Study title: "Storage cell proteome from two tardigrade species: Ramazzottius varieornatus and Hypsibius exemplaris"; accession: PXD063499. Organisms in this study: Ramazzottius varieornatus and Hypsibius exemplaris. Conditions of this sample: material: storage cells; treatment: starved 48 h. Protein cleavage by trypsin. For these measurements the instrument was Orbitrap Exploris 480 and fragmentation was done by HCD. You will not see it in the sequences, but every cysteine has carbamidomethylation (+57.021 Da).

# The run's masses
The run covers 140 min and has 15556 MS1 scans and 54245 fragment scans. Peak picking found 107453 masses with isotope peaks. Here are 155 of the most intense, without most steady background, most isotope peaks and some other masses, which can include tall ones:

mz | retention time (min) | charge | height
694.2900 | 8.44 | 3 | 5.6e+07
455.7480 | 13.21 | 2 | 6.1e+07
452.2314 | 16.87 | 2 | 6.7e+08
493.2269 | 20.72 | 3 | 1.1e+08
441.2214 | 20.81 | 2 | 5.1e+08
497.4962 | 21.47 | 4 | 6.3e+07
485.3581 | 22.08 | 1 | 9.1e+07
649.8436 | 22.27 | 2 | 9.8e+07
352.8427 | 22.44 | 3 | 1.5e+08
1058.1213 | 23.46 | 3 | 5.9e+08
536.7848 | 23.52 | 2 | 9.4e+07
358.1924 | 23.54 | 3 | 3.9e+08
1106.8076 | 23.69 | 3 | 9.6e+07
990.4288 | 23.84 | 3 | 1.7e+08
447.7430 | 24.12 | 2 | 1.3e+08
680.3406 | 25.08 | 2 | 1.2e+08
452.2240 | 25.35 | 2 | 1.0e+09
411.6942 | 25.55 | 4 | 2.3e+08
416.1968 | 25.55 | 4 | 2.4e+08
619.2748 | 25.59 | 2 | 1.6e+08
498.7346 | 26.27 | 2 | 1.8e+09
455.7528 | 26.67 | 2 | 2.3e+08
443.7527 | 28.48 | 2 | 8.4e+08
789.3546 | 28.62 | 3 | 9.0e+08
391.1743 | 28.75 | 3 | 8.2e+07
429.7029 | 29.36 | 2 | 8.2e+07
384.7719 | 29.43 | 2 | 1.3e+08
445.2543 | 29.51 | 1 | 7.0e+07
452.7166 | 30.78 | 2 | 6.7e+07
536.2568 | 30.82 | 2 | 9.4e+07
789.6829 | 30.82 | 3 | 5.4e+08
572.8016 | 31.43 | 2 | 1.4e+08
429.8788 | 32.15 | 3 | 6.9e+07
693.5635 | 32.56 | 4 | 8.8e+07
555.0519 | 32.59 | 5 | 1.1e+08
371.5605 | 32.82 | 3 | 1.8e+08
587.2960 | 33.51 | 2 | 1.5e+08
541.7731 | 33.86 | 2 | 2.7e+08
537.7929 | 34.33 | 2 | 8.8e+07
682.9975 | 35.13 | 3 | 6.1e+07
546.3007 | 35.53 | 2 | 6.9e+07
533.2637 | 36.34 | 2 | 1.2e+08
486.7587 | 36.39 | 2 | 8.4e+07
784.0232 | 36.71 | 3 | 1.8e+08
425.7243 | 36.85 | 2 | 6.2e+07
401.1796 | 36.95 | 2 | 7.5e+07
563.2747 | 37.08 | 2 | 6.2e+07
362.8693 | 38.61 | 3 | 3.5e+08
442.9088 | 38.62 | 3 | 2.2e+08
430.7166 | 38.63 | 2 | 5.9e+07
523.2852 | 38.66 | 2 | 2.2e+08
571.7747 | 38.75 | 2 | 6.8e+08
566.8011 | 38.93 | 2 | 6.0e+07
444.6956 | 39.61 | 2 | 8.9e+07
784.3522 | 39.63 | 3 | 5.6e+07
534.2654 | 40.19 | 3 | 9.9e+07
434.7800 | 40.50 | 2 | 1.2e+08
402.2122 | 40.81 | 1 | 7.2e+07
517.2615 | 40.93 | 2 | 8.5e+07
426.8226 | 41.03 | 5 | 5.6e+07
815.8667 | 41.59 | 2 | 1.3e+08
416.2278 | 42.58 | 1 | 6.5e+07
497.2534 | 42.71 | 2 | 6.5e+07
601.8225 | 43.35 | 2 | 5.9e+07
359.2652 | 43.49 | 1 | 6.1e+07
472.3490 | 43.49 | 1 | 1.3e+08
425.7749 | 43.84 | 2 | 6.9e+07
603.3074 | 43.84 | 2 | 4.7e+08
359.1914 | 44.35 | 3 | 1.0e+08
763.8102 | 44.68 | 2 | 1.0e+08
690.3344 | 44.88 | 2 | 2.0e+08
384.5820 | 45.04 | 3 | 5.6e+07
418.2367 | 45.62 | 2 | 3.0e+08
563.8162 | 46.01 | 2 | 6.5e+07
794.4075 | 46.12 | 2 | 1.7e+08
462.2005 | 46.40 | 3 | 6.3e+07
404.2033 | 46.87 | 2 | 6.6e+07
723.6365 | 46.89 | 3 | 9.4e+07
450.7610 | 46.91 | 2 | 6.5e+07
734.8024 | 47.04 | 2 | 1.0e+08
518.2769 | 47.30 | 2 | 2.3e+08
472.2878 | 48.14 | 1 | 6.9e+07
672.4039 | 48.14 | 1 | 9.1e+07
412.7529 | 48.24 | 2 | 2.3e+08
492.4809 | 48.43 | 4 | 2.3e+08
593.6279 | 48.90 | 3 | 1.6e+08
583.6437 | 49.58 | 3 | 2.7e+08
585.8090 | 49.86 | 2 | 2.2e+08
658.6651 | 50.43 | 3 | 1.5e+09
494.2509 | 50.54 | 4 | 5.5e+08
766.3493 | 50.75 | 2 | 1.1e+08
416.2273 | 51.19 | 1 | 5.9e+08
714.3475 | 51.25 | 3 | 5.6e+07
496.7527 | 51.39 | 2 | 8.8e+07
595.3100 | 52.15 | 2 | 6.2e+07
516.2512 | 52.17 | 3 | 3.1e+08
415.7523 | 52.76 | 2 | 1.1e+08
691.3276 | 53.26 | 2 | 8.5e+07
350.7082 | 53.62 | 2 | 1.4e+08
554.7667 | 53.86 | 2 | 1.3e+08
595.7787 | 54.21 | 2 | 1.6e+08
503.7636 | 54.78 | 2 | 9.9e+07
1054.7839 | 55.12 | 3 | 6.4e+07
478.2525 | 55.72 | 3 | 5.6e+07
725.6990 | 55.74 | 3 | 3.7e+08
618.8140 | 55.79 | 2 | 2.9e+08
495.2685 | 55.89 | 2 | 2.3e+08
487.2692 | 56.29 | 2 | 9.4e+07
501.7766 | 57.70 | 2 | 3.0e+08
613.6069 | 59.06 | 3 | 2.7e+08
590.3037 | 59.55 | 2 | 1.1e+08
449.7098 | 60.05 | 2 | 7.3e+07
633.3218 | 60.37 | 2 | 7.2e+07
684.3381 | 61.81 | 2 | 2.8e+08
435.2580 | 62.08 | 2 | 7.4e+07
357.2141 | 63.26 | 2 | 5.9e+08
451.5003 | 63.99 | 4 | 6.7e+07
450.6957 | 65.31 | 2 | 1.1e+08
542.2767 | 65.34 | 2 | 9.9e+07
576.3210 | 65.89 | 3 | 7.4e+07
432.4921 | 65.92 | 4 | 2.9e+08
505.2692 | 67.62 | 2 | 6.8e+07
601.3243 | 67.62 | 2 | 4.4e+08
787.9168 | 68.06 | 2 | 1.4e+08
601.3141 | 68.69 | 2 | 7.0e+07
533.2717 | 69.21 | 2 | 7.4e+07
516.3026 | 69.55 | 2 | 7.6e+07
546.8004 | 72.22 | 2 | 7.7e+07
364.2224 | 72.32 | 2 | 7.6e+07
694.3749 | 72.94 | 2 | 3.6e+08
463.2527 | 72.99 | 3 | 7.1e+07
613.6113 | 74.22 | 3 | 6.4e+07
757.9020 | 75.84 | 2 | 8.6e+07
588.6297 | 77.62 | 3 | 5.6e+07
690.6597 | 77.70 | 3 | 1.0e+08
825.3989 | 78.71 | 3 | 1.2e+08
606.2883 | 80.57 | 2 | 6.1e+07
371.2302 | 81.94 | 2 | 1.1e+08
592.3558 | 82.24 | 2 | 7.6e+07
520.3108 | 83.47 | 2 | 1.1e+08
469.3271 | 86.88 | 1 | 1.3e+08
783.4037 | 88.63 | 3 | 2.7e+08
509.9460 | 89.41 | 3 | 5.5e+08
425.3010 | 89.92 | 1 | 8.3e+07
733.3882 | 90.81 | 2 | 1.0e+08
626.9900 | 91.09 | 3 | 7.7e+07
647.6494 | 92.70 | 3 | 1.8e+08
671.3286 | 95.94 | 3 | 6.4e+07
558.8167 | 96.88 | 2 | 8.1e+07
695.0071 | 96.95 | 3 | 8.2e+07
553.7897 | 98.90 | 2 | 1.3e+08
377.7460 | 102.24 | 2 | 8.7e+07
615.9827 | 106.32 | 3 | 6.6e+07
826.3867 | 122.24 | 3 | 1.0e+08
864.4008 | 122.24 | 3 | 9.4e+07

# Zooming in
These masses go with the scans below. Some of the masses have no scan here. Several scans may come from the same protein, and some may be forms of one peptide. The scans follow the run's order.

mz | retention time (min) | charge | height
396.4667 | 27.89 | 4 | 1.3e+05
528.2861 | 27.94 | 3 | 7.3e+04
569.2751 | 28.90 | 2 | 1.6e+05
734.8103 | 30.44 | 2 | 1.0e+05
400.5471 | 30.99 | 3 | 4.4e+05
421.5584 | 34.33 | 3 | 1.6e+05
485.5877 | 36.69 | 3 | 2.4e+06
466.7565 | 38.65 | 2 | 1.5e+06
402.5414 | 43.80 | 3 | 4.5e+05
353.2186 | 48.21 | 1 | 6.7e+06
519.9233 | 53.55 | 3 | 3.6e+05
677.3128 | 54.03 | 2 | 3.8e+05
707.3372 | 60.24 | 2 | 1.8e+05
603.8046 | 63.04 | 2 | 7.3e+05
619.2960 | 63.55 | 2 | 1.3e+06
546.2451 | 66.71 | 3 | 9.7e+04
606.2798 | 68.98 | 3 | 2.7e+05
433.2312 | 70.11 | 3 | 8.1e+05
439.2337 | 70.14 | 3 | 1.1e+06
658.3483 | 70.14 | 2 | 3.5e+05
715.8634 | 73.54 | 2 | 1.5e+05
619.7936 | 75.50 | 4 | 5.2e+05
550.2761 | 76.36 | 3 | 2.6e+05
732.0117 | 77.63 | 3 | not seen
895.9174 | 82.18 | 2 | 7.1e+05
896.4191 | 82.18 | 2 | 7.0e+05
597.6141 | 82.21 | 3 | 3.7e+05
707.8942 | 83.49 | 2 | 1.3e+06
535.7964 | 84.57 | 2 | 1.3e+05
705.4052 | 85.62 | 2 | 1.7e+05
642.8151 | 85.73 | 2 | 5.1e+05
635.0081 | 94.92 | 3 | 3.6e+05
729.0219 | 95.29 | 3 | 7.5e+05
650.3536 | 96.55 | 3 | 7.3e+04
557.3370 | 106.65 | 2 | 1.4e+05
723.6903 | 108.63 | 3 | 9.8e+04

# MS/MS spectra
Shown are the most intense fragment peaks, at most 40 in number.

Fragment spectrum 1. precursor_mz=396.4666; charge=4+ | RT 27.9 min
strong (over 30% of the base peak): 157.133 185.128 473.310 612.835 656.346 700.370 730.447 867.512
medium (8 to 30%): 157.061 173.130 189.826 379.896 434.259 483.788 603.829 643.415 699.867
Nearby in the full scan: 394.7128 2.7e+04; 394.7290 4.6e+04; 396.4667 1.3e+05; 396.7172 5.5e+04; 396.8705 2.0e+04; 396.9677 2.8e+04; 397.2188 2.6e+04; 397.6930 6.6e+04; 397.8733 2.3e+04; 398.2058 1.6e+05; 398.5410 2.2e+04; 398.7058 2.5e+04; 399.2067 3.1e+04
Assignment: LASSEEVHSGLPTKK
Posterior probability: 0.99
Protein: Saccharopine dehydrogenase NADP binding domain-containing protein (RvY_16013-1, A0A1D1VWX5)
Marked peaks: 473.31 -> y4+; 643.42 -> y6+ +GL; 730.45 -> y7+ +S; 867.51 -> y8+ +H; 434.26 -> y8++; 483.79 -> y9++ +V; 612.84 -> y11++ +EE; 656.35 -> y12++ +S; 699.87 -> y13++ +S; 185.13 -> b2+ +LA; 603.83 -> y11-H2O++; 157.13 -> a2+; 700.37 -> y13++ isotope

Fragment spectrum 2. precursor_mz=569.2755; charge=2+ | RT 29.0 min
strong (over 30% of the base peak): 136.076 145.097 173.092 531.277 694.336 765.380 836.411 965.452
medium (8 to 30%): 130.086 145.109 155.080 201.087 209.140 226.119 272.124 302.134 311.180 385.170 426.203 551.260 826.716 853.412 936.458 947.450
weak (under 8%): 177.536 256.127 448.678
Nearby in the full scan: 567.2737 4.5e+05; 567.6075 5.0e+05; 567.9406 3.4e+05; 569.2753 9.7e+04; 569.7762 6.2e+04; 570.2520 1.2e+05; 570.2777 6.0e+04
Assignment: TAEAAYPSAEK
Posterior probability: 0.99
Protein: Tyrosine--tRNA ligase (RvY_16965-1, A0A1D1W6M2)
Marked peaks: 531.28 -> y5+; 694.34 -> y6+ +Y; 765.38 -> y7+ +A; 836.41 -> y8+ +A; 965.45 -> y9+ +E; 173.09 -> b2+ +TA; 302.13 -> b3+ +E; 130.09 -> y1-NH3+; 947.45 -> y9-H2O+; 155.08 -> b2-H2O+; 426.20 -> b5-H2O+; 145.10 -> a2+; 201.09 -> int(AE); 256.13 -> int(PSA); 272.12 -> int(AEA); 385.17 -> int(PSAE); 136.08 -> imm Y

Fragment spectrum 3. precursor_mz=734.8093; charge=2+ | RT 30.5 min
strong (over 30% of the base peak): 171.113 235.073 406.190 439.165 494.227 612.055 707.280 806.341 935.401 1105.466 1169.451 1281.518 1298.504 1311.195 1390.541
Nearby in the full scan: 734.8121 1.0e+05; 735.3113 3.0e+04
Assignment: AVESM[Oxidation]EVDDASGDK
Posterior probability: 0.90
Protein: Uncharacterized protein (RvY_14044-1, A0A1D1VQ19)
Marked peaks: 406.19 -> y4+; 707.28 -> y7+ +DDA; 806.34 -> y8+ +V; 935.40 -> y9+ +E; 1169.45 -> y11+ +SM[Oxidation]; 1298.50 -> y12+ +E; 171.11 -> b2+ +AV; 235.07 -> int(SM[Oxidation])

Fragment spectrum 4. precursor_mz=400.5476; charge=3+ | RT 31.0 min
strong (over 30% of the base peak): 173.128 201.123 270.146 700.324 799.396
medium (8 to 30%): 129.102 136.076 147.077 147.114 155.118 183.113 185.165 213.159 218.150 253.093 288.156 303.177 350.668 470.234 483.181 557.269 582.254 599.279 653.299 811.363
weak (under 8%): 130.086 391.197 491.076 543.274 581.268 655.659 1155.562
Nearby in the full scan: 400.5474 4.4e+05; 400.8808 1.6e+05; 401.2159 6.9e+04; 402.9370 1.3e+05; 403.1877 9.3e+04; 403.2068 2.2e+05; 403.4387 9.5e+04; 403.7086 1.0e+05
Assignment: LSSIVTEHDAK
Posterior probability: 0.99
Protein: Tyrosine--tRNA ligase (RvY_16965-1, A0A1D1W6M2)
Marked peaks: 147.11 -> y1+ +K; 218.15 -> y2+ +A; 470.23 -> y4+ +HD; 599.28 -> y5+ +E; 700.32 -> y6+ +T; 350.67 -> y6++; 799.40 -> y7+ +V; 201.12 -> b2+ +LS; 288.16 -> b3+ +S; 129.10 -> y1-H2O+; 130.09 -> y1-NH3+; 581.27 -> y5-H2O+; 582.25 -> y5-NH3+; 391.20 -> y7-H2O++; 183.11 -> b2-H2O+; 270.15 -> b3-H2O+; 173.13 -> a2+; 185.17 -> int(IV-CO); 213.16 -> int(IV); 253.09 -> int(HD); 483.18 -> int(TEHD)

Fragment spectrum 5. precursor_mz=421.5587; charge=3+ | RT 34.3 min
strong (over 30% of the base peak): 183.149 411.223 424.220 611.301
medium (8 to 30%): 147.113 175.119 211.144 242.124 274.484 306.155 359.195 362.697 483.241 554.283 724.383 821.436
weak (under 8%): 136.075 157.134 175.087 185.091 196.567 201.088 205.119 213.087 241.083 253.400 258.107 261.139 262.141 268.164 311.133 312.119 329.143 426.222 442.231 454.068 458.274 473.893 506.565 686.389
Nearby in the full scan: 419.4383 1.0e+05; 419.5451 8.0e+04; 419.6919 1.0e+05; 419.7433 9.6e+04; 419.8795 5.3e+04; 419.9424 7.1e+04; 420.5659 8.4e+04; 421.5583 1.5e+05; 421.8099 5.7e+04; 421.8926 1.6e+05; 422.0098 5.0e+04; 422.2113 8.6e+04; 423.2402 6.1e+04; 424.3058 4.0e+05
Assignment: QEALPIGAGHNR
Posterior probability: 0.99
Protein: PDZ and LIM domain protein Zasp (RvY_08644-1, A0A1D1V957)
Marked peaks: 175.12 -> y1+ +R; 426.22 -> y3+ +HN; 483.24 -> y4+ +G; 242.12 -> y4++; 554.28 -> y5+ +A; 611.30 -> y6+ +G; 306.16 -> y6++; 724.38 -> y7+ +I; 362.70 -> y7++; 821.44 -> y8+ +P; 411.22 -> y8++; 258.11 -> b2+ +QE; 329.14 -> b3+ +A; 442.23 -> b4+ +L; 241.08 -> b2-NH3+; 311.13 -> b3-H2O+; 312.12 -> b3-NH3+; 424.22 -> b4-H2O+; 183.15 -> int(LP-CO); 201.09 -> int(EA); 211.14 -> int(LP); 268.16 -> int(PIG)

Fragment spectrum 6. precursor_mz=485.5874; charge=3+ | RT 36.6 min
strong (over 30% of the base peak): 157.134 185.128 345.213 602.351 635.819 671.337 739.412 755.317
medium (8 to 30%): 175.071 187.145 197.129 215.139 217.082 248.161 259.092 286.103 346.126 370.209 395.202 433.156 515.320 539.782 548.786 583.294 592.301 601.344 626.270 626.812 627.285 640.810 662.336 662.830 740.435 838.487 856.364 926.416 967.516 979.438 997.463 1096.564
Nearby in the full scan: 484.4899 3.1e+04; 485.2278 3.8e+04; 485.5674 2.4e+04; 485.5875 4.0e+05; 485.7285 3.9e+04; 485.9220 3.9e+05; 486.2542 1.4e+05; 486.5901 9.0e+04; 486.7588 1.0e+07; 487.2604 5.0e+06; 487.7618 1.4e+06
Relative to scan 1, the neutral mass is about 128.10 Da lighter. Recurring here: scan 1's b2+. Moved by the same mass, divided by the ion's charge: scan 1's y4+ to 345.21 (y3+ here), y6+ to 515.32 (y5+ here), y7+ to 602.35 (y6+ here), y8+ to 739.41 (y7+ here), y8++ to 370.21 (y7++ here).
Assignment: LASSEEVHSGLPTK
Posterior probability: 0.99
Protein: Saccharopine dehydrogenase NADP binding domain-containing protein (RvY_16013-1, A0A1D1VWX5)
Marked peaks: 248.16 -> y2+ +TK; 345.21 -> y3+ +P; 515.32 -> y5+ +GL; 602.35 -> y6+ +S; 739.41 -> y7+ +H; 370.21 -> y7++; 838.49 -> y8+ +V; 967.52 -> y9+ +E; 1096.56 -> y10+ +E; 548.79 -> y10++; 592.30 -> y11++ +S; 395.20 -> y11+++; 635.82 -> y12++ +S; 671.34 -> y13++ +A; 185.13 -> b2+ +LA; 997.46 -> b10+; 539.78 -> y10-H2O++; 583.29 -> y11-H2O++; 626.81 -> y12-H2O++; 662.34 -> y13-H2O++; 662.83 -> y13-NH3++; 157.13 -> a2+; 175.07 -> int(SS); 217.08 -> int(SE); 259.09 -> int(EE); 346.13 -> int(SEE); 433.16 -> int(SSEE)

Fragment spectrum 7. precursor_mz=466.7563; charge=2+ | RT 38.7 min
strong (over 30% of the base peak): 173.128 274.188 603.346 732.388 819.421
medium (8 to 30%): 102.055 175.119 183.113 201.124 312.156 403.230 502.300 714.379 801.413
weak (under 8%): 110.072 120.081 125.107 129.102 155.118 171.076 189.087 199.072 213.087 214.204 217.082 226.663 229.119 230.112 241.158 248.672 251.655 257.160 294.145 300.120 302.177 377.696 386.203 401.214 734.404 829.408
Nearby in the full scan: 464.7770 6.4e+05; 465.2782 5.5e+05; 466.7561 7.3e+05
Assignment: LSETVEVR
Posterior probability: 0.99
Protein: LIM zinc-binding domain-containing protein (RvY_01241-1, A0A1D1UJ62)
Marked peaks: 175.12 -> y1+ +R; 274.19 -> y2+ +V; 403.23 -> y3+ +E; 502.30 -> y4+ +V; 251.66 -> y4++; 603.35 -> y5+ +T; 302.18 -> y5++; 732.39 -> y6+ +E; 819.42 -> y7+ +S; 201.12 -> b2+ +LS; 257.16 -> y2-NH3+; 386.20 -> y3-NH3+; 714.38 -> y6-H2O+; 801.41 -> y7-H2O+; 183.11 -> b2-H2O+; 312.16 -> b3-H2O+; 173.13 -> a2+; 189.09 -> int(SE-CO); 199.07 -> int(SE-H2O); 217.08 -> int(SE); 229.12 -> int(VE); 102.06 -> imm E

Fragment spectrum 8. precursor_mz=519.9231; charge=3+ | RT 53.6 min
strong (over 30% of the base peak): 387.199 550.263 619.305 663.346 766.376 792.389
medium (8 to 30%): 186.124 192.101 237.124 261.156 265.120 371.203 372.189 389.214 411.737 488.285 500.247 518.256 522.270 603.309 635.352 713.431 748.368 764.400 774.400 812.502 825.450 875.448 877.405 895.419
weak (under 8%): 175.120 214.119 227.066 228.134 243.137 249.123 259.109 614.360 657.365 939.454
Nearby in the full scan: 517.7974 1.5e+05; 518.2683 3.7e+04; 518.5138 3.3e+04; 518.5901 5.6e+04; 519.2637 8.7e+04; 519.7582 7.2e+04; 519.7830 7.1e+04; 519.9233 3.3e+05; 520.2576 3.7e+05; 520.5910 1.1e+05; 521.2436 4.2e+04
Assignment: RTEYLEFTEQNK
Posterior probability: 0.99
Protein: Saccharopine dehydrogenase NADP binding domain-containing protein (RvY_16013-1, A0A1D1VWX5)
Marked peaks: 261.16 -> y2+ +NK; 389.21 -> y3+ +Q; 518.26 -> y4+ +E; 619.31 -> y5+ +T; 766.38 -> y6+ +F; 895.42 -> y7+ +E; 387.20 -> b3+ +RTE; 550.26 -> b4+ +Y; 663.35 -> b5+ +L; 792.39 -> b6+ +E; 939.45 -> b7+ +F; 371.20 -> y3-H2O+; 372.19 -> y3-NH3+; 500.25 -> y4-H2O+; 748.37 -> y6-H2O+; 877.41 -> y7-H2O+; 522.27 -> a4+; 635.35 -> a5+; 243.14 -> int(LE); 249.12 -> int(FT)

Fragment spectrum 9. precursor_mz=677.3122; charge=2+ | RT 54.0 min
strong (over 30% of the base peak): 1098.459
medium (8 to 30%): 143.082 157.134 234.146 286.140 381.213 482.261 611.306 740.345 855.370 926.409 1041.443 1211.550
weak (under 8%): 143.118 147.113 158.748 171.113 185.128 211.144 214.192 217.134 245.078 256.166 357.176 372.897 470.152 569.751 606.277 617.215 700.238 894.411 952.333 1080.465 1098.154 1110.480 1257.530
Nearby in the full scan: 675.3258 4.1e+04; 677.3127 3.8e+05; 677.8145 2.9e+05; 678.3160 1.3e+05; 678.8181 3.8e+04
Assignment: AALGDADEETFSK
Posterior probability: 0.99
Protein: Tyrosine--tRNA ligase (RvY_16965-1, A0A1D1W6M2)
Marked peaks: 147.11 -> y1+ +K; 234.15 -> y2+ +S; 381.21 -> y3+ +F; 482.26 -> y4+ +T; 611.31 -> y5+ +E; 740.35 -> y6+ +E; 855.37 -> y7+ +D; 926.41 -> y8+ +A; 1041.44 -> y9+ +D; 1098.46 -> y10+ +G; 1211.55 -> y11+ +L; 606.28 -> y11++; 143.08 -> b2+ +AA; 256.17 -> b3+ +L; 143.12 -> int(LG-CO); 157.13 -> int(AL-CO); 171.11 -> int(LG); 185.13 -> int(AL); 245.08 -> int(DE); 286.14 -> int(LGD); 357.18 -> int(ALGD)

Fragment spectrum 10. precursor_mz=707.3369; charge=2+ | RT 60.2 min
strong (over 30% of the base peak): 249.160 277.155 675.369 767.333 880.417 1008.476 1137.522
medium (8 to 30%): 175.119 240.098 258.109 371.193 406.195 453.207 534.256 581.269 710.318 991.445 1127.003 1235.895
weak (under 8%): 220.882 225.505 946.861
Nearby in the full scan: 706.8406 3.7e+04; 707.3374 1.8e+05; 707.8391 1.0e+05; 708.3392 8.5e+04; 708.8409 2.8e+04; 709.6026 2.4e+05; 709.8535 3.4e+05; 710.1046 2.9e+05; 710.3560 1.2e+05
Assignment: YIEQIGEQYDR
Posterior probability: 0.99
Protein: NADH dehydrogenase [ubiquinone] 1 beta subcomplex subunit 5, mitochondrial (RvY_07381-1, A0A1D1V1X3)
Marked peaks: 175.12 -> y1+ +R; 453.21 -> y3+ +YD; 581.27 -> y4+ +Q; 710.32 -> y5+ +E; 767.33 -> y6+ +G; 880.42 -> y7+ +I; 1008.48 -> y8+ +Q; 1137.52 -> y9+ +E; 277.16 -> b2+ +YI; 406.20 -> b3+ +E; 534.26 -> b4+ +Q; 991.45 -> y8-NH3+; 249.16 -> a2+; 240.10 -> int(EQ-H2O); 258.11 -> int(EQ); 371.19 -> int(IEQ)

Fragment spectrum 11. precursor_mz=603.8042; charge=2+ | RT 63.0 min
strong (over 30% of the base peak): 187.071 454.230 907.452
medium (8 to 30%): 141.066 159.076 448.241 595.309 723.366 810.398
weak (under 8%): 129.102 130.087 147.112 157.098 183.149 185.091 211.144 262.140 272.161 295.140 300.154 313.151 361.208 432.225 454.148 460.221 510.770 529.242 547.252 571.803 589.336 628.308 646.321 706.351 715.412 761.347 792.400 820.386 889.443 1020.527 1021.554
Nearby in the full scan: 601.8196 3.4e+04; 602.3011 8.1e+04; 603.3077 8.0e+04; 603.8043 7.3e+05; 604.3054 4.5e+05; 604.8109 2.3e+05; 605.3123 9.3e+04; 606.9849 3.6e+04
Assignment: GELPSQFSVDK
Posterior probability: 0.99
Protein: LIM zinc-binding domain-containing protein (RvY_01241-1, A0A1D1UJ62)
Marked peaks: 147.11 -> y1+ +K; 262.14 -> y2+ +D; 361.21 -> y3+ +V; 448.24 -> y4+ +S; 595.31 -> y5+ +F; 723.37 -> y6+ +Q; 810.40 -> y7+ +S; 907.45 -> y8+ +P; 454.23 -> y8++; 1020.53 -> y9+ +L; 510.77 -> y9++; 187.07 -> b2+ +GE; 300.15 -> b3+ +L; 129.10 -> y1-H2O+; 130.09 -> y1-NH3+; 889.44 -> y8-H2O+; 159.08 -> a2+; 272.16 -> a3+; 157.10 -> int(PS-CO); 183.15 -> int(LP-CO); 185.09 -> int(PS); 211.14 -> int(LP); 295.14 -> int(PSQ-H2O); 313.15 -> int(PSQ); 460.22 -> int(PSQF); 547.25 -> int(PSQFS); 646.32 -> int(PSQFSV)

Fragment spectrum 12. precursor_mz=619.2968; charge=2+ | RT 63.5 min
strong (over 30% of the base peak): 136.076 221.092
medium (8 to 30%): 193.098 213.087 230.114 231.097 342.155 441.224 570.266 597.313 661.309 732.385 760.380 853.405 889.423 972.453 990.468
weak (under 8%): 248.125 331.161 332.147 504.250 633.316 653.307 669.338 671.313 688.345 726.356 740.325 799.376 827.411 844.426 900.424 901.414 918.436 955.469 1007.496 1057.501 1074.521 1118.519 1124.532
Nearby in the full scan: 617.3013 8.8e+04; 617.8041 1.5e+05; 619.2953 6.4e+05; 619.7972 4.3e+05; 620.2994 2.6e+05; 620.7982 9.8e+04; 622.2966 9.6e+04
Assignment: YGVGFHVETQT
Posterior probability: 0.99
Protein: Saccharopine dehydrogenase NADP binding domain-containing protein (RvY_16013-1, A0A1D1VWX5)
Marked peaks: 248.13 -> y2+ +QT; 918.44 -> y8+; 1074.52 -> y10+ +GV; 221.09 -> b2+ +YG; 661.31 -> b6+; 331.16 -> b6++; 760.38 -> b7+ +V; 889.42 -> b8+ +E; 990.47 -> b9+ +T; 1118.52 -> b10+ +Q; 230.11 -> y2-H2O+; 231.10 -> y2-NH3+; 332.15 -> y3-NH3+; 900.42 -> y8-H2O+; 901.41 -> y8-NH3+; 1057.50 -> y10-NH3+; 972.45 -> b9-H2O+; 193.10 -> a2+; 633.32 -> a6+; 732.39 -> a7+; 342.16 -> int(GFH); 441.22 -> int(VGFH); 136.08 -> imm Y

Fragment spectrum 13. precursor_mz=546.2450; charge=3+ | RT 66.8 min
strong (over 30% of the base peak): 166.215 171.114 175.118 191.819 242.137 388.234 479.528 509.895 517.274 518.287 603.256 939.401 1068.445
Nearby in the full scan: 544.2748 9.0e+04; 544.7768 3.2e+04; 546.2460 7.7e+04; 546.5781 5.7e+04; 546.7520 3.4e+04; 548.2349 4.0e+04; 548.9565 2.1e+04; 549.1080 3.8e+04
Assignment: GLNFHEDCFENVR
Posterior probability: 0.99
Protein: LIM zinc-binding domain-containing protein (RvY_01241-1, A0A1D1UJ62)
Marked peaks: 175.12 -> y1+ +R; 388.23 -> y3+ +NV; 517.27 -> y4+ +E; 939.40 -> y7+ +DCF; 1068.45 -> y8+ +E; 603.26 -> y9++ +H; 171.11 -> b2+ +GL

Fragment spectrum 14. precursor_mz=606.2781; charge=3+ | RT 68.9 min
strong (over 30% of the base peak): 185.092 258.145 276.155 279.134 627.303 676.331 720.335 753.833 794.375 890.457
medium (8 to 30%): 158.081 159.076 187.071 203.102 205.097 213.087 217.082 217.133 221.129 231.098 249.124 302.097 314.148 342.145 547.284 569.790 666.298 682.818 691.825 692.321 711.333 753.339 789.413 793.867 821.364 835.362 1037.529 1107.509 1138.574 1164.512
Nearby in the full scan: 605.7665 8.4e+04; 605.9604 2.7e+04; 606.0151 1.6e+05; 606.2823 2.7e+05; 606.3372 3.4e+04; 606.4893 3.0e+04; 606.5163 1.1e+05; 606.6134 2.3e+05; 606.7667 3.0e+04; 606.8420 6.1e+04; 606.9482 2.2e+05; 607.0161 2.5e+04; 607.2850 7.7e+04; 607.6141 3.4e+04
Assignment: ETFGEDTFTIERDEK
Posterior probability: 0.99
Protein: Tyrosine--tRNA ligase (RvY_16965-1, A0A1D1W6M2)
Marked peaks: 276.16 -> y2+ +EK; 547.28 -> y4+ +RD; 676.33 -> y5+ +E; 789.41 -> y6+ +I; 890.46 -> y7+ +T; 1037.53 -> y8+ +F; 1138.57 -> y9+ +T; 569.79 -> y9++; 627.30 -> y10++ +D; 691.83 -> y11++ +E; 720.34 -> y12++ +G; 793.87 -> y13++ +F; 231.10 -> b2+ +ET; 258.15 -> y2-H2O+; 682.82 -> y11-H2O++; 711.33 -> y12-H2O++; 213.09 -> b2-H2O+; 203.10 -> a2+; 159.08 -> int(GE-CO); 187.07 -> int(GE); 205.10 -> int(FG); 217.08 -> int(DT); 221.13 -> int(TF-CO); 249.12 -> int(TF); 302.10 -> int(GED); 692.32 -> y11++ isotope; 794.38 -> y13++ isotope

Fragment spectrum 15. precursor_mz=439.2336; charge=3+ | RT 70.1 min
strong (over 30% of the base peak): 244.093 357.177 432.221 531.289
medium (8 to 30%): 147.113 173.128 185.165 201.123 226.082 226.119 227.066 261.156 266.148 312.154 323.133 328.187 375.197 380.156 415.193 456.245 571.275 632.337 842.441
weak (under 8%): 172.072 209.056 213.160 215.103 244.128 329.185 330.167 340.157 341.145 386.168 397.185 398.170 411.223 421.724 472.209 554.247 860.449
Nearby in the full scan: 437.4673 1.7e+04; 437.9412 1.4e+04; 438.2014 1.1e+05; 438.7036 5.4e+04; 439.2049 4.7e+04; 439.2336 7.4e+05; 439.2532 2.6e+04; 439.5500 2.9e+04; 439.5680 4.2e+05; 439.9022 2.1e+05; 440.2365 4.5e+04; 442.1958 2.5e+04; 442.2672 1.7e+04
Assignment: DQIVDLTVGNNK
Posterior probability: 0.99
Marked peaks: 147.11 -> y1+ +K; 261.16 -> y2+ +N; 375.20 -> y3+ +N; 432.22 -> y4+ +G; 531.29 -> y5+ +V; 266.15 -> y5++; 632.34 -> y6+ +T; 860.45 -> y8+ +DL; 244.09 -> b2+ +DQ; 357.18 -> b3+ +I; 456.25 -> b4+ +V; 571.28 -> b5+ +D; 244.13 -> y2-NH3+; 415.19 -> y4-NH3+; 842.44 -> y8-H2O+; 421.72 -> y8-H2O++; 226.08 -> b2-H2O+; 227.07 -> b2-NH3+; 554.25 -> b5-NH3+; 329.19 -> a3+; 172.07 -> int(GN); 173.13 -> int(TV-CO); 185.17 -> int(IV-CO); 201.12 -> int(TV); 213.16 -> int(IV); 215.10 -> int(VD); 312.15 -> int(DLT-H2O); 328.19 -> int(IVD); 330.17 -> int(DLT)

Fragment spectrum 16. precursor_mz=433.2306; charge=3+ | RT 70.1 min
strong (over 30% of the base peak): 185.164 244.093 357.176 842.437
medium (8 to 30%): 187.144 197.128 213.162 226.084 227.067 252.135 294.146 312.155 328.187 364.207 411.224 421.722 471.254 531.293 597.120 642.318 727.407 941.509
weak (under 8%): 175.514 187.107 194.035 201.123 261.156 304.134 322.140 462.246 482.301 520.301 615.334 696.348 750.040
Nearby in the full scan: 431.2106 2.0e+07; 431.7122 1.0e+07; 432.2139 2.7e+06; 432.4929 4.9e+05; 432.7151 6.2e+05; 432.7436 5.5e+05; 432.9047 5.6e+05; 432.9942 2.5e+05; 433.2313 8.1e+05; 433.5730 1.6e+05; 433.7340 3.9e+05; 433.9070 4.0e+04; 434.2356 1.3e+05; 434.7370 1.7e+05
Against scan 15, the neutral mass is about 18.01 Da lighter. Shared peaks include scan 15's b2+, b3+, y2+ and y5+. Moved by the same mass: scan 15's y8+ to 842.44.
Assignment: DQIVDLT[Dehydrated]VGNNK
Posterior probability: 0.80
Not ruled out: DQIVD[Dehydrated]LTVGNNK (prob. 0.05)
Too few site-determining ions to place the modification firmly.
Marked peaks, taking the likeliest candidate: 261.16 -> y2+ +NK; 531.29 -> y5+ +VGN; 727.41 -> y7+ +LT[Dehydrated]; 364.21 -> y7++; 842.44 -> y8+ +D; 421.72 -> y8++; 941.51 -> y9+ +V; 471.25 -> y9++; 244.09 -> b2+ +DQ; 357.18 -> b3+ +I; 462.25 -> y9-H2O++; 226.08 -> b2-H2O+; 227.07 -> b2-NH3+; 197.13 -> int(LT[Dehydrated]); 294.15 -> int(DLT[Dehydrated]-H2O); 312.16 -> int(DLT[Dehydrated]); 328.19 -> int(IVD); 411.22 -> int(VDLT[Dehydrated])

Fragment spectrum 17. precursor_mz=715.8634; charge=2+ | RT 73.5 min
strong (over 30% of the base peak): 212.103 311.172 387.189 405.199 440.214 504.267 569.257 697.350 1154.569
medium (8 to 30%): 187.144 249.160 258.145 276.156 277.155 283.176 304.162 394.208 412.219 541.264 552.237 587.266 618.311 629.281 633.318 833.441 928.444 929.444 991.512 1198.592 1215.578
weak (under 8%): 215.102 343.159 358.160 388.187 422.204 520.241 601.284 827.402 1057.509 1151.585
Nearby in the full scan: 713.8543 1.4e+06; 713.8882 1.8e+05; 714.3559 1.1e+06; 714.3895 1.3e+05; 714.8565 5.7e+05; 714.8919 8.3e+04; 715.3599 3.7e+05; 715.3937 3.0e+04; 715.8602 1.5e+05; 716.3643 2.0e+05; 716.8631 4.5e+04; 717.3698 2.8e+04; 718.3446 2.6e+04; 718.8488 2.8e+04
Assignment: LYYGTTVLTDER
Posterior probability: 0.85
Protein: Ubiquitin-like domain-containing protein (RvY_07342-1, A0A1D1V4Z0)
Marked peaks: 304.16 -> y2+ +ER; 520.24 -> y4+ +TD; 633.32 -> y5+ +L; 833.44 -> y7+ +TV; 991.51 -> y9+ +GT; 1154.57 -> y10+ +Y; 277.16 -> b2+ +LY; 440.21 -> b3+ +Y; 422.20 -> b3-H2O+; 249.16 -> a2+; 412.22 -> a3+

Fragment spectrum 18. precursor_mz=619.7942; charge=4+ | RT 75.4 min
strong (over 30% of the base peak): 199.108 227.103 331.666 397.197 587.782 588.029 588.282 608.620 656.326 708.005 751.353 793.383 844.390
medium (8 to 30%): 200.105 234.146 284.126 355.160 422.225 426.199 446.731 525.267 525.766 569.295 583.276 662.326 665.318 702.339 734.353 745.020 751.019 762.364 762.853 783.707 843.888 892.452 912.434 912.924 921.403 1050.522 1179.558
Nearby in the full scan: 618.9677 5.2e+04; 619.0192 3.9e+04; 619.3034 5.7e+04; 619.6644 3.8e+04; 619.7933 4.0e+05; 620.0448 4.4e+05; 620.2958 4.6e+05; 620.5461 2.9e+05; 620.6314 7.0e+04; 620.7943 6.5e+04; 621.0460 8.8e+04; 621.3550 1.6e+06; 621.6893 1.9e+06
Assignment: AGPEGAAVHYGTWESAVHSFSTSK
Posterior probability: 0.99
Protein: Saccharopine dehydrogenase NADP binding domain-containing protein (RvY_16013-1, A0A1D1VWX5)
Marked peaks: 234.15 -> y2+ +SK; 422.23 -> y4+ +ST; 569.30 -> y5+ +F; 656.33 -> y6+ +S; 793.38 -> y7+ +H; 397.20 -> y7++; 892.45 -> y8+ +V; 446.73 -> y8++; 1050.52 -> y10+ +SA; 525.77 -> y10++; 1179.56 -> y11+ +E; 762.36 -> y14++ +GTW; 843.89 -> y15++ +Y; 912.43 -> y16++ +H; 608.62 -> y16+++; 665.32 -> y18+++ +AV; 708.01 -> y20+++ +GA; 751.02 -> y21+++ +E; 587.78 -> y22++++ +P; 355.16 -> b4+; 199.11 -> int(PE-CO); 200.11 -> int(GAA); 227.10 -> int(PE); 284.13 -> int(GPE); 426.20 -> int(PEGAA); 525.27 -> int(PEGAAV); 588.03 -> y22++++ isotope; 588.28 -> y22++++ 2nd isotope; 751.35 -> y21+++ isotope; 844.39 -> y15++ isotope

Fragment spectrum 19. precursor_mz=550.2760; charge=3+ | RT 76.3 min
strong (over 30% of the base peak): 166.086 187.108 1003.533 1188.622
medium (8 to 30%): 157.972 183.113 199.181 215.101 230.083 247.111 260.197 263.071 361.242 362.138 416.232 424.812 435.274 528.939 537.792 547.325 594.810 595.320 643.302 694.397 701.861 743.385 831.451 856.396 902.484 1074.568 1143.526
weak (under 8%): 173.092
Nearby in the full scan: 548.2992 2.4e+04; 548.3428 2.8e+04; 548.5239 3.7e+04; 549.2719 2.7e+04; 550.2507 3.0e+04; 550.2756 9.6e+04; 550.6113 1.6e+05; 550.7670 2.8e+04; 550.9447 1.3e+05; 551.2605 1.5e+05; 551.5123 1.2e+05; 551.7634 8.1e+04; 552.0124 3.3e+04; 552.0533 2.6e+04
Assignment: VM[Oxidation]DVNATAHFWTLK
Posterior probability: 0.99
Protein: Short-chain dehydrogenase/reductase 3 (RvY_01498-1, A0A1D1UK20)
Marked peaks: 260.20 -> y2+ +LK; 361.24 -> y3+ +T; 547.33 -> y4+ +W; 694.40 -> y5+ +F; 831.45 -> y6+ +H; 416.23 -> y6++; 902.48 -> y7+ +A; 1003.53 -> y8+ +T; 1074.57 -> y9+ +A; 537.79 -> y9++; 1188.62 -> y10+ +N; 594.81 -> y10++; 701.86 -> y12++ +DV; 247.11 -> b2+ +VM[Oxidation]; 362.14 -> b3+ +D; 183.11 -> b2-CH4SO+; 173.09 -> int(AT); 187.11 -> int(DV-CO); 215.10 -> int(DV); 263.07 -> int(M[Oxidation]D)

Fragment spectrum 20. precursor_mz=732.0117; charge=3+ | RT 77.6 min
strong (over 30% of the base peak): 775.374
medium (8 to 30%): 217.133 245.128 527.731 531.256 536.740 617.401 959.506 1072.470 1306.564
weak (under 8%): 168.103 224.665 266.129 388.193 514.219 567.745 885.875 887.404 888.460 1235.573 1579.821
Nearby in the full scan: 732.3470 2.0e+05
Assignment: TVHYGEEAQGYAIPFPGSDR
Posterior probability: 0.90
Protein: Saccharopine dehydrogenase NADP binding domain-containing protein (RvY_16013-1, A0A1D1VWX5)
Marked peaks: 531.26 -> y5+; 266.13 -> y5++; 775.37 -> y7+ +PF; 388.19 -> y7++; 888.46 -> y8+ +I; 959.51 -> y9+ +A; 887.40 -> b8+; 1072.47 -> b10+ +QG; 536.74 -> b10++; 1306.56 -> b12+ +YA; 514.22 -> y5-NH3+; 527.73 -> b10-H2O++; 217.13 -> int(PF-CO); 245.13 -> int(PF)

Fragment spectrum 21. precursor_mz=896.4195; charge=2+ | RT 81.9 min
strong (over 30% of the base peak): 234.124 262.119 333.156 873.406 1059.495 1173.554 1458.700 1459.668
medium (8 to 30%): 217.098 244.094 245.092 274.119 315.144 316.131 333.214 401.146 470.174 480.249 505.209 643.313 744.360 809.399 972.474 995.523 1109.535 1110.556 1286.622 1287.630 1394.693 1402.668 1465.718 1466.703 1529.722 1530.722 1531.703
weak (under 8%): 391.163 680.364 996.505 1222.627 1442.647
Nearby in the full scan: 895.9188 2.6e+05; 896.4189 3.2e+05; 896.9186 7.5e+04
Assignment: NFAGDLNSVETYM[Oxidation]SVK isolated at M+1
Posterior probability: 0.99
Protein: Saccharopine dehydrogenase NADP binding domain-containing protein (RvY_16013-1, A0A1D1VWX5)
Marked peaks: 333.21 -> y3+ +SVK; 480.25 -> y4+ +M[Oxidation]; 643.31 -> y5+ +Y; 744.36 -> y6+ +T; 873.41 -> y7+ +E; 972.47 -> y8+ +V; 1059.50 -> y9+ +S; 1173.55 -> y10+ +N; 1286.62 -> y11+ +L; 1458.70 -> y13+ +GD; 1529.72 -> y14+ +A; 262.12 -> b2+ +NF; 333.16 -> b3+ +A; 505.21 -> b5+ +GD; 680.36 -> y6-CH4SO+; 1222.63 -> y11-CH4SO+; 1465.72 -> y14-CH4SO+; 245.09 -> b2-NH3+; 315.14 -> b3-H2O+; 316.13 -> b3-NH3+; 234.12 -> a2+; 244.09 -> int(AGD); 391.16 -> int(FAGD); 1287.63 -> y11+ isotope; 1530.72 -> y14+ isotope

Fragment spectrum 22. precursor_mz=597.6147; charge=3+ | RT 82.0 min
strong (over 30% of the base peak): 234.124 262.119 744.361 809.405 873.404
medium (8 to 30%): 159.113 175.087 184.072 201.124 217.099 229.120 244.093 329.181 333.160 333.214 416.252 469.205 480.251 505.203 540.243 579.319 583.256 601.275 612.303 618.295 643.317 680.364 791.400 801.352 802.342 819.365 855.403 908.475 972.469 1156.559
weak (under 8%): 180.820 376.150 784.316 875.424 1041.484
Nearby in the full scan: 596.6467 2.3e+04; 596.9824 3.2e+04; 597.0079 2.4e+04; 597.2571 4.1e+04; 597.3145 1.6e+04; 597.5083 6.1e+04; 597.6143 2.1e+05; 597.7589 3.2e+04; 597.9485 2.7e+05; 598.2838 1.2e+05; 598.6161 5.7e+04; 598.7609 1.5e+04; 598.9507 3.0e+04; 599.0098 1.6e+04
Assignment: NFAGDLNSVETYM[Oxidation]SVK
Posterior probability: 0.99
Protein: Saccharopine dehydrogenase NADP binding domain-containing protein (RvY_16013-1, A0A1D1VWX5)
Marked peaks: 333.21 -> y3+ +SVK; 480.25 -> y4+ +M[Oxidation]; 643.32 -> y5+ +Y; 744.36 -> y6+ +T; 873.40 -> y7+ +E; 972.47 -> y8+ +V; 262.12 -> b2+ +NF; 333.16 -> b3+ +A; 505.20 -> b5+ +GD; 618.30 -> b6+ +L; 819.37 -> b8+ +NS; 416.25 -> y4-CH4SO+; 579.32 -> y5-CH4SO+; 680.36 -> y6-CH4SO+; 809.41 -> y7-CH4SO+; 855.40 -> y7-H2O+; 908.48 -> y8-CH4SO+; 1041.48 -> y9-H2O+; 801.35 -> b8-H2O+; 802.34 -> b8-NH3+; 234.12 -> a2+; 201.12 -> int(DL-CO); 229.12 -> int(DL); 244.09 -> int(AGD)

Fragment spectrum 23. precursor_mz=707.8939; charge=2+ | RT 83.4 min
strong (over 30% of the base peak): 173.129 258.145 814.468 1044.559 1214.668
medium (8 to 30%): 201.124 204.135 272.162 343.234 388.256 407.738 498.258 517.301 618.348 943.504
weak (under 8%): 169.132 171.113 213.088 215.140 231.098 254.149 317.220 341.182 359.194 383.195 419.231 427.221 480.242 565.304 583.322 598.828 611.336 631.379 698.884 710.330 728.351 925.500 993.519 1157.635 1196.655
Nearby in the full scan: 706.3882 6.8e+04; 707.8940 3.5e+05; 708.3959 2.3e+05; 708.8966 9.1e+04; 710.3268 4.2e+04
Assignment: SIGLTEPVTEALGK
Posterior probability: 0.99
Protein: LIM zinc-binding domain-containing protein (RvY_01241-1, A0A1D1UJ62)
Marked peaks: 204.14 -> y2+ +GK; 317.22 -> y3+ +L; 388.26 -> y4+ +A; 517.30 -> y5+ +E; 618.35 -> y6+ +T; 814.47 -> y8+ +PV; 407.74 -> y8++; 943.50 -> y9+ +E; 1044.56 -> y10+ +T; 1157.64 -> y11+ +L; 1214.67 -> y12+ +G; 201.12 -> b2+ +SI; 258.15 -> b3+ +G; 925.50 -> y9-H2O+; 1196.66 -> y12-H2O+; 598.83 -> y12-H2O++; 173.13 -> a2+; 698.88 -> precursor-H2O++; 171.11 -> int(IG); 213.09 -> int(TE-H2O); 215.14 -> int(LT); 231.10 -> int(TE); 254.15 -> int(GLT-H2O); 272.16 -> int(GLT); 427.22 -> int(TEPV); 498.26 -> int(PVTEA)

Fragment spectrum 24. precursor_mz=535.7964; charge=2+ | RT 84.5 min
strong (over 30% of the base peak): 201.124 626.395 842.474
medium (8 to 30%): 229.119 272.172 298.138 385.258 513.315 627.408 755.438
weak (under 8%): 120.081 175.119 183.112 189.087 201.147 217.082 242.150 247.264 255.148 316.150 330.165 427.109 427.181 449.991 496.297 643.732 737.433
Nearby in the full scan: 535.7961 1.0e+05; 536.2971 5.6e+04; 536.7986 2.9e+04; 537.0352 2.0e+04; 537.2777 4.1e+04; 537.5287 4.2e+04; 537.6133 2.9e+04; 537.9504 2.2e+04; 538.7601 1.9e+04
Assignment: DLSELQLPR
Posterior probability: 0.99
Protein: UBC core domain-containing protein (RvY_14047-1, A0A1D1VTV9)
Marked peaks: 175.12 -> y1+ +R; 272.17 -> y2+ +P; 385.26 -> y3+ +L; 513.32 -> y4+ +Q; 626.40 -> y5+ +L; 755.44 -> y6+ +E; 842.47 -> y7+ +S; 229.12 -> b2+ +DL; 316.15 -> b3+ +S; 255.15 -> y2-NH3+; 737.43 -> y6-H2O+; 298.14 -> b3-H2O+; 427.18 -> b4-H2O+; 201.12 -> a2+; 189.09 -> int(SE-CO); 217.08 -> int(SE); 242.15 -> int(LQ); 330.17 -> int(LSE)

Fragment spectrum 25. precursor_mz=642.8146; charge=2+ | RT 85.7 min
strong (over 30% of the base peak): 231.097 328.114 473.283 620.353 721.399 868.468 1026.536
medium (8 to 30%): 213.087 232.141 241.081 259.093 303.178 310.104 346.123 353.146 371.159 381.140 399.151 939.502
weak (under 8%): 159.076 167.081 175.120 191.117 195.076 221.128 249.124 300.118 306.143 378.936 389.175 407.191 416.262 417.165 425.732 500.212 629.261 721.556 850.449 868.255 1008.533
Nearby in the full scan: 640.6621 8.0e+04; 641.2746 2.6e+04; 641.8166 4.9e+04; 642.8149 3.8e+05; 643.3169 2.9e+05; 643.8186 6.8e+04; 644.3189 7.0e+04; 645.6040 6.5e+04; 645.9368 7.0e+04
Assignment: EESAFTFGIAGR
Posterior probability: 0.99
Protein: Saccharopine dehydrogenase NADP binding domain-containing protein (RvY_16013-1, A0A1D1VWX5)
Marked peaks: 175.12 -> y1+ +R; 232.14 -> y2+ +G; 303.18 -> y3+ +A; 416.26 -> y4+ +I; 473.28 -> y5+ +G; 620.35 -> y6+ +F; 721.40 -> y7+ +T; 868.47 -> y8+ +F; 939.50 -> y9+ +A; 1026.54 -> y10+ +S; 259.09 -> b2+ +EE; 346.12 -> b3+ +S; 417.17 -> b4+ +A; 850.45 -> y8-H2O+; 425.73 -> y8-H2O++; 1008.53 -> y10-H2O+; 241.08 -> b2-H2O+; 328.11 -> b3-H2O+; 399.15 -> b4-H2O+; 231.10 -> a2+; 159.08 -> int(SA); 221.13 -> int(FT-CO); 249.12 -> int(FT); 306.14 -> int(SAF); 407.19 -> int(SAFT)

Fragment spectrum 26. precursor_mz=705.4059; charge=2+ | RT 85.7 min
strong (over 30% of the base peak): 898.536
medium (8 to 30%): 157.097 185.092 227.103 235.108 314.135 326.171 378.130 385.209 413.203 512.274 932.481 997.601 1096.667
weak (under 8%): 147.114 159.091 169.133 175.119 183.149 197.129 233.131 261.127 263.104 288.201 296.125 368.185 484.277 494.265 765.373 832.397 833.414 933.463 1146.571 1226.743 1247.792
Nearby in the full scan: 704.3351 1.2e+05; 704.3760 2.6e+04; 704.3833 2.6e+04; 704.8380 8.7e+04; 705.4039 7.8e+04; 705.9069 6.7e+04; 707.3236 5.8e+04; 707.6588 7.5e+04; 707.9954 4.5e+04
Assignment: SPEVVPVTIAEIR
Posterior probability: 0.99
Protein: Replication protein A C-terminal domain-containing protein (RvY_00174-1, A0A1D1UCA3)
Marked peaks: 175.12 -> y1+ +R; 288.20 -> y2+ +I; 898.54 -> y8+; 997.60 -> y9+ +V; 1096.67 -> y10+ +V; 185.09 -> b2+ +SP; 314.14 -> b3+ +E; 413.20 -> b4+ +V; 512.27 -> b5+ +V; 296.13 -> b3-H2O+; 494.27 -> b5-H2O+; 157.10 -> a2+; 385.21 -> a4+; 484.28 -> a5+; 169.13 -> int(VP-CO); 197.13 -> int(VP); 227.10 -> int(PE); 326.17 -> int(PEV)

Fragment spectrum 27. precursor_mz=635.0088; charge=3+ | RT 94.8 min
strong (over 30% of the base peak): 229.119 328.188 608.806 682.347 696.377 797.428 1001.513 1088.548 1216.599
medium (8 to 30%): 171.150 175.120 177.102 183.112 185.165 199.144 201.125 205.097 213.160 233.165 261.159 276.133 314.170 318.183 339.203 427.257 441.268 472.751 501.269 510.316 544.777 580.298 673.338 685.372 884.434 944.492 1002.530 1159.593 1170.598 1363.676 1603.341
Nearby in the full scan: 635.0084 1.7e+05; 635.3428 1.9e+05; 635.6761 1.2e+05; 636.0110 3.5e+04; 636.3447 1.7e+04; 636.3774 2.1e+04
Assignment: LDVVIFGASGFTGEHVVR
Posterior probability: 0.99
Protein: Saccharopine dehydrogenase NADP binding domain-containing protein (RvY_16013-1, A0A1D1VWX5)
Marked peaks: 175.12 -> y1+ +R; 510.32 -> y4+ +HVV; 696.38 -> y6+ +GE; 797.43 -> y7+ +T; 944.49 -> y8+ +F; 472.75 -> y8++; 1001.51 -> y9+ +G; 501.27 -> y9++; 1088.55 -> y10+ +S; 544.78 -> y10++; 1159.59 -> y11+ +A; 580.30 -> y11++; 1216.60 -> y12+ +G; 608.81 -> y12++; 1363.68 -> y13+ +F; 682.35 -> y13++; 229.12 -> b2+ +LD; 328.19 -> b3+ +V; 427.26 -> b4+ +V; 673.34 -> y13-H2O++; 201.13 -> a2+; 171.15 -> int(VV-CO); 177.10 -> int(FG-CO); 185.17 -> int(VI-CO); 199.14 -> int(VV); 205.10 -> int(FG); 213.16 -> int(VI); 233.17 -> int(IF-CO); 261.16 -> int(IF); 276.13 -> int(FGA); 314.17 -> int(DVV); 318.18 -> int(IFG)

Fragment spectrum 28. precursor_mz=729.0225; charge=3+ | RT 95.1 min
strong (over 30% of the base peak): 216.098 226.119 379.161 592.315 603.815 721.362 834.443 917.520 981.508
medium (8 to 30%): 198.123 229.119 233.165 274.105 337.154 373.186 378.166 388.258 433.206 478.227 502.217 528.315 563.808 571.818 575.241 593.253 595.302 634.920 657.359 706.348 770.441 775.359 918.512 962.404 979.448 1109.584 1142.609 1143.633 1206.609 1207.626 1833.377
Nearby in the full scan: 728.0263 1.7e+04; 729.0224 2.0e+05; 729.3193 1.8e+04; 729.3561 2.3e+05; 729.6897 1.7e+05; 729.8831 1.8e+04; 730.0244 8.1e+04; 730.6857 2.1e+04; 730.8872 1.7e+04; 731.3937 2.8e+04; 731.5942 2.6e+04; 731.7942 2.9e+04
Assignment: TNYVDISGEPQFLEGM[Oxidation]QLK
Posterior probability: 0.99
Protein: Saccharopine dehydrogenase NADP binding domain-containing protein (RvY_16013-1, A0A1D1VWX5)
Marked peaks: 388.26 -> y3+ +QLK; 592.32 -> y5+ +GM[Oxidation]; 721.36 -> y6+ +E; 834.44 -> y7+ +L; 981.51 -> y8+ +F; 1109.58 -> y9+ +Q; 1206.61 -> y10+ +P; 603.82 -> y10++; 216.10 -> b2+ +TN; 379.16 -> b3+ +Y; 478.23 -> b4+ +V; 593.25 -> b5+ +D; 706.35 -> b6+ +I; 979.45 -> b9+ +SGE; 528.32 -> y5-CH4SO+; 657.36 -> y6-CH4SO+; 770.44 -> y7-CH4SO+; 571.82 -> y10-CH4SO++; 595.30 -> y10-NH3++; 575.24 -> b5-H2O+; 775.36 -> b7-H2O+; 962.40 -> b9-NH3+; 198.12 -> int(PQ-CO); 226.12 -> int(PQ); 229.12 -> int(DI); 274.11 -> int(SGE); 373.19 -> int(PQF); 378.17 -> int(YVD)

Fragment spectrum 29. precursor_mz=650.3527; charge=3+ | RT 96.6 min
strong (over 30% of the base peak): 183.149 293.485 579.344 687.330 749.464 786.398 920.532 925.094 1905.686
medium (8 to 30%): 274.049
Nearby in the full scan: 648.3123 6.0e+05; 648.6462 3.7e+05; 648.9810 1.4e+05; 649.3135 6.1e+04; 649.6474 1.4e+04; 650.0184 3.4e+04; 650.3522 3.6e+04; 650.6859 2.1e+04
Assignment: KADSIDGVIEGNGILAFTK isolated at M+1
Posterior probability: 0.90
Protein: Tyrosine--tRNA ligase (RvY_16965-1, A0A1D1W6M2)
Marked peaks: 579.34 -> y5+; 749.46 -> y7+ +GI; 920.53 -> y9+ +GN; 687.33 -> b7+; 786.40 -> b8+ +V

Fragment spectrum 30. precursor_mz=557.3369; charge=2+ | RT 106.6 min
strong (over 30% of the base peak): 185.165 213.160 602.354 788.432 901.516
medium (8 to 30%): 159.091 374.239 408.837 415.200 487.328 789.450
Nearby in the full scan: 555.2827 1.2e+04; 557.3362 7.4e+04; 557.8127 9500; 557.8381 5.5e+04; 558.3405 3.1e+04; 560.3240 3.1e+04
Assignment: LVLWDINLK
Posterior probability: 0.99
Protein: Short-chain dehydrogenase/reductase 3 (RvY_01498-1, A0A1D1UK20)
Marked peaks: 374.24 -> y3+ +NLK; 487.33 -> y4+ +I; 602.35 -> y5+ +D; 788.43 -> y6+ +W; 901.52 -> y7+ +L; 213.16 -> b2+ +LV; 185.17 -> a2+; 415.20 -> int(LWD); 159.09 -> imm W

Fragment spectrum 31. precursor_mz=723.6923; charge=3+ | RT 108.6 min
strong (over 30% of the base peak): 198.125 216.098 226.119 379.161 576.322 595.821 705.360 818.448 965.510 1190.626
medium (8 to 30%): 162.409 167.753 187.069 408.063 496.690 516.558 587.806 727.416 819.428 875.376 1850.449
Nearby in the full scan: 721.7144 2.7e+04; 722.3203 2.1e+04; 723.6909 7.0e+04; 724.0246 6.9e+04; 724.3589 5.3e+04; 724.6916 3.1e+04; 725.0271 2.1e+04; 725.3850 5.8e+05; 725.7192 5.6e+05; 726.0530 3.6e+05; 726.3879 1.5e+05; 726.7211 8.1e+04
Compared with scan 28, the neutral mass is about 15.99 Da lighter. Shared peaks include that scan's b2+ and b3+. Moved by the same mass: scan 28's y5+ to 576.32, y6+ to 705.36, y7+ to 818.45, y8+ to 965.51, y10+ to 1190.63.
Assignment: TNYVDISGEPQFLEGMQLK
Posterior probability: 0.90
Protein: Saccharopine dehydrogenase NADP binding domain-containing protein (RvY_16013-1, A0A1D1VWX5)
Marked peaks: 576.32 -> y5+; 705.36 -> y6+ +E; 818.45 -> y7+ +L; 965.51 -> y8+ +F; 1190.63 -> y10+ +PQ; 595.82 -> y10++; 216.10 -> b2+ +TN; 379.16 -> b3+ +Y; 198.13 -> int(PQ-CO); 226.12 -> int(PQ)

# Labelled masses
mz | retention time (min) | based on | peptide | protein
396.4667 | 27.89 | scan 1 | LASSEEVHSGLPTKK | Saccharopine dehydrogenase NADP binding domain-containing protein (A0A1D1VWX5)
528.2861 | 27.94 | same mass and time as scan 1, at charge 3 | LASSEEVHSGLPTKK | Saccharopine dehydrogenase NADP binding domain-containing protein (A0A1D1VWX5)
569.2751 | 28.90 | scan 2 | TAEAAYPSAEK | Tyrosine--tRNA ligase (A0A1D1W6M2)
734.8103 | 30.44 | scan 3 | AVESM[Oxidation]EVDDASGDK | Uncharacterized protein (A0A1D1VQ19)
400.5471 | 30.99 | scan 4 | LSSIVTEHDAK | Tyrosine--tRNA ligase (A0A1D1W6M2)
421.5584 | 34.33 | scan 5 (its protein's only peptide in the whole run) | QEALPIGAGHNR | PDZ and LIM domain protein Zasp (A0A1D1V957) (rests on one peptide)
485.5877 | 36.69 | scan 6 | LASSEEVHSGLPTK | Saccharopine dehydrogenase NADP binding domain-containing protein (A0A1D1VWX5)
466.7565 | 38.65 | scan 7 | LSETVEVR | LIM zinc-binding domain-containing protein (A0A1D1UJ62)
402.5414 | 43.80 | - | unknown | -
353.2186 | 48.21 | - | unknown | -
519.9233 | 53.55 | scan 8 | RTEYLEFTEQNK | Saccharopine dehydrogenase NADP binding domain-containing protein (A0A1D1VWX5)
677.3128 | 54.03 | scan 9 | AALGDADEETFSK | Tyrosine--tRNA ligase (A0A1D1W6M2)
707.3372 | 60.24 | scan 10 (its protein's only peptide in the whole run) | YIEQIGEQYDR | NADH dehydrogenase [ubiquinone] 1 beta subcomplex subunit 5, mitochondrial (A0A1D1V1X3) (rests on one peptide)
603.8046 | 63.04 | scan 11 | GELPSQFSVDK | LIM zinc-binding domain-containing protein (A0A1D1UJ62)
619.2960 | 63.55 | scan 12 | YGVGFHVETQT | Saccharopine dehydrogenase NADP binding domain-containing protein (A0A1D1VWX5)
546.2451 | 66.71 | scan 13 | GLNFHEDCFENVR | LIM zinc-binding domain-containing protein (A0A1D1UJ62)
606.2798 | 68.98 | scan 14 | ETFGEDTFTIERDEK | Tyrosine--tRNA ligase (A0A1D1W6M2)
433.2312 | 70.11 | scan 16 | DQIVDLT[Dehydrated]VGNNK (site uncertain) | -
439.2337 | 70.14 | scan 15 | DQIVDLTVGNNK | -
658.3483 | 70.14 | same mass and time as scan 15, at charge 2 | DQIVDLTVGNNK | -
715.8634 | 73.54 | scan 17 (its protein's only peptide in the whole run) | LYYGTTVLTDER | Ubiquitin-like domain-containing protein (A0A1D1V4Z0) (rests on one peptide)
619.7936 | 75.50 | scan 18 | AGPEGAAVHYGTWESAVHSFSTSK | Saccharopine dehydrogenase NADP binding domain-containing protein (A0A1D1VWX5)
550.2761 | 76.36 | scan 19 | VM[Oxidation]DVNATAHFWTLK | Short-chain dehydrogenase/reductase 3 (A0A1D1UK20)
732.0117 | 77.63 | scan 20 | TVHYGEEAQGYAIPFPGSDR | Saccharopine dehydrogenase NADP binding domain-containing protein (A0A1D1VWX5)
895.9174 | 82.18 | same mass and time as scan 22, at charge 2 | NFAGDLNSVETYM[Oxidation]SVK | Saccharopine dehydrogenase NADP binding domain-containing protein (A0A1D1VWX5)
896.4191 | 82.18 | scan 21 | NFAGDLNSVETYM[Oxidation]SVK isolated at M+1 | Saccharopine dehydrogenase NADP binding domain-containing protein (A0A1D1VWX5)
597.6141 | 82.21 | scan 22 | NFAGDLNSVETYM[Oxidation]SVK | Saccharopine dehydrogenase NADP binding domain-containing protein (A0A1D1VWX5)
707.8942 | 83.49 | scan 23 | SIGLTEPVTEALGK | LIM zinc-binding domain-containing protein (A0A1D1UJ62)
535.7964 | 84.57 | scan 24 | DLSELQLPR | UBC core domain-containing protein (A0A1D1VTV9)
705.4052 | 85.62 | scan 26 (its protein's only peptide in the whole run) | SPEVVPVTIAEIR | Replication protein A C-terminal domain-containing protein (A0A1D1UCA3) (rests on one peptide)
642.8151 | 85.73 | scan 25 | EESAFTFGIAGR | Saccharopine dehydrogenase NADP binding domain-containing protein (A0A1D1VWX5)
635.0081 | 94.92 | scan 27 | LDVVIFGASGFTGEHVVR | Saccharopine dehydrogenase NADP binding domain-containing protein (A0A1D1VWX5)
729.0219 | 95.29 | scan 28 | TNYVDISGEPQFLEGM[Oxidation]QLK | Saccharopine dehydrogenase NADP binding domain-containing protein (A0A1D1VWX5)
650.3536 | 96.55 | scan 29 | KADSIDGVIEGNGILAFTK isolated at M+1 | Tyrosine--tRNA ligase (A0A1D1W6M2)
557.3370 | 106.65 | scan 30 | LVLWDINLK | Short-chain dehydrogenase/reductase 3 (A0A1D1UK20)
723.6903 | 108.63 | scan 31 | TNYVDISGEPQFLEGMQLK | Saccharopine dehydrogenase NADP binding domain-containing protein (A0A1D1VWX5)

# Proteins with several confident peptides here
- Scans 1, 6, 8, 12, 18, 20, 21, 22, 25, 27, 28 and 31: 10 peptides of Saccharopine dehydrogenase NADP binding domain-containing protein (RvY_16013-1, A0A1D1VWX5). These scans cover residues 5-22, 30-41, 110-128, 161-200, 225-244, 249-260, 340-354 and 415-425 of its 425 residues.
- Scans 2, 4, 9, 14 and 29: 5 peptides of Tyrosine--tRNA ligase (RvY_16965-1, A0A1D1W6M2). These scans cover residues 25-37, 165-175, 276-294, 303-317 and 371-381 of its 457 residues.
- Scans 7, 11, 13 and 23: 4 peptides of LIM zinc-binding domain-containing protein (RvY_01241-1, A0A1D1UJ62). These scans cover residues 111-124, 138-148, 184-191 and 307-319 of its 447 residues.
- Scans 19 and 30: 2 peptides of Short-chain dehydrogenase/reductase 3 (RvY_01498-1, A0A1D1UK20). These scans cover residues 66-74 and 143-156 of its 306 residues.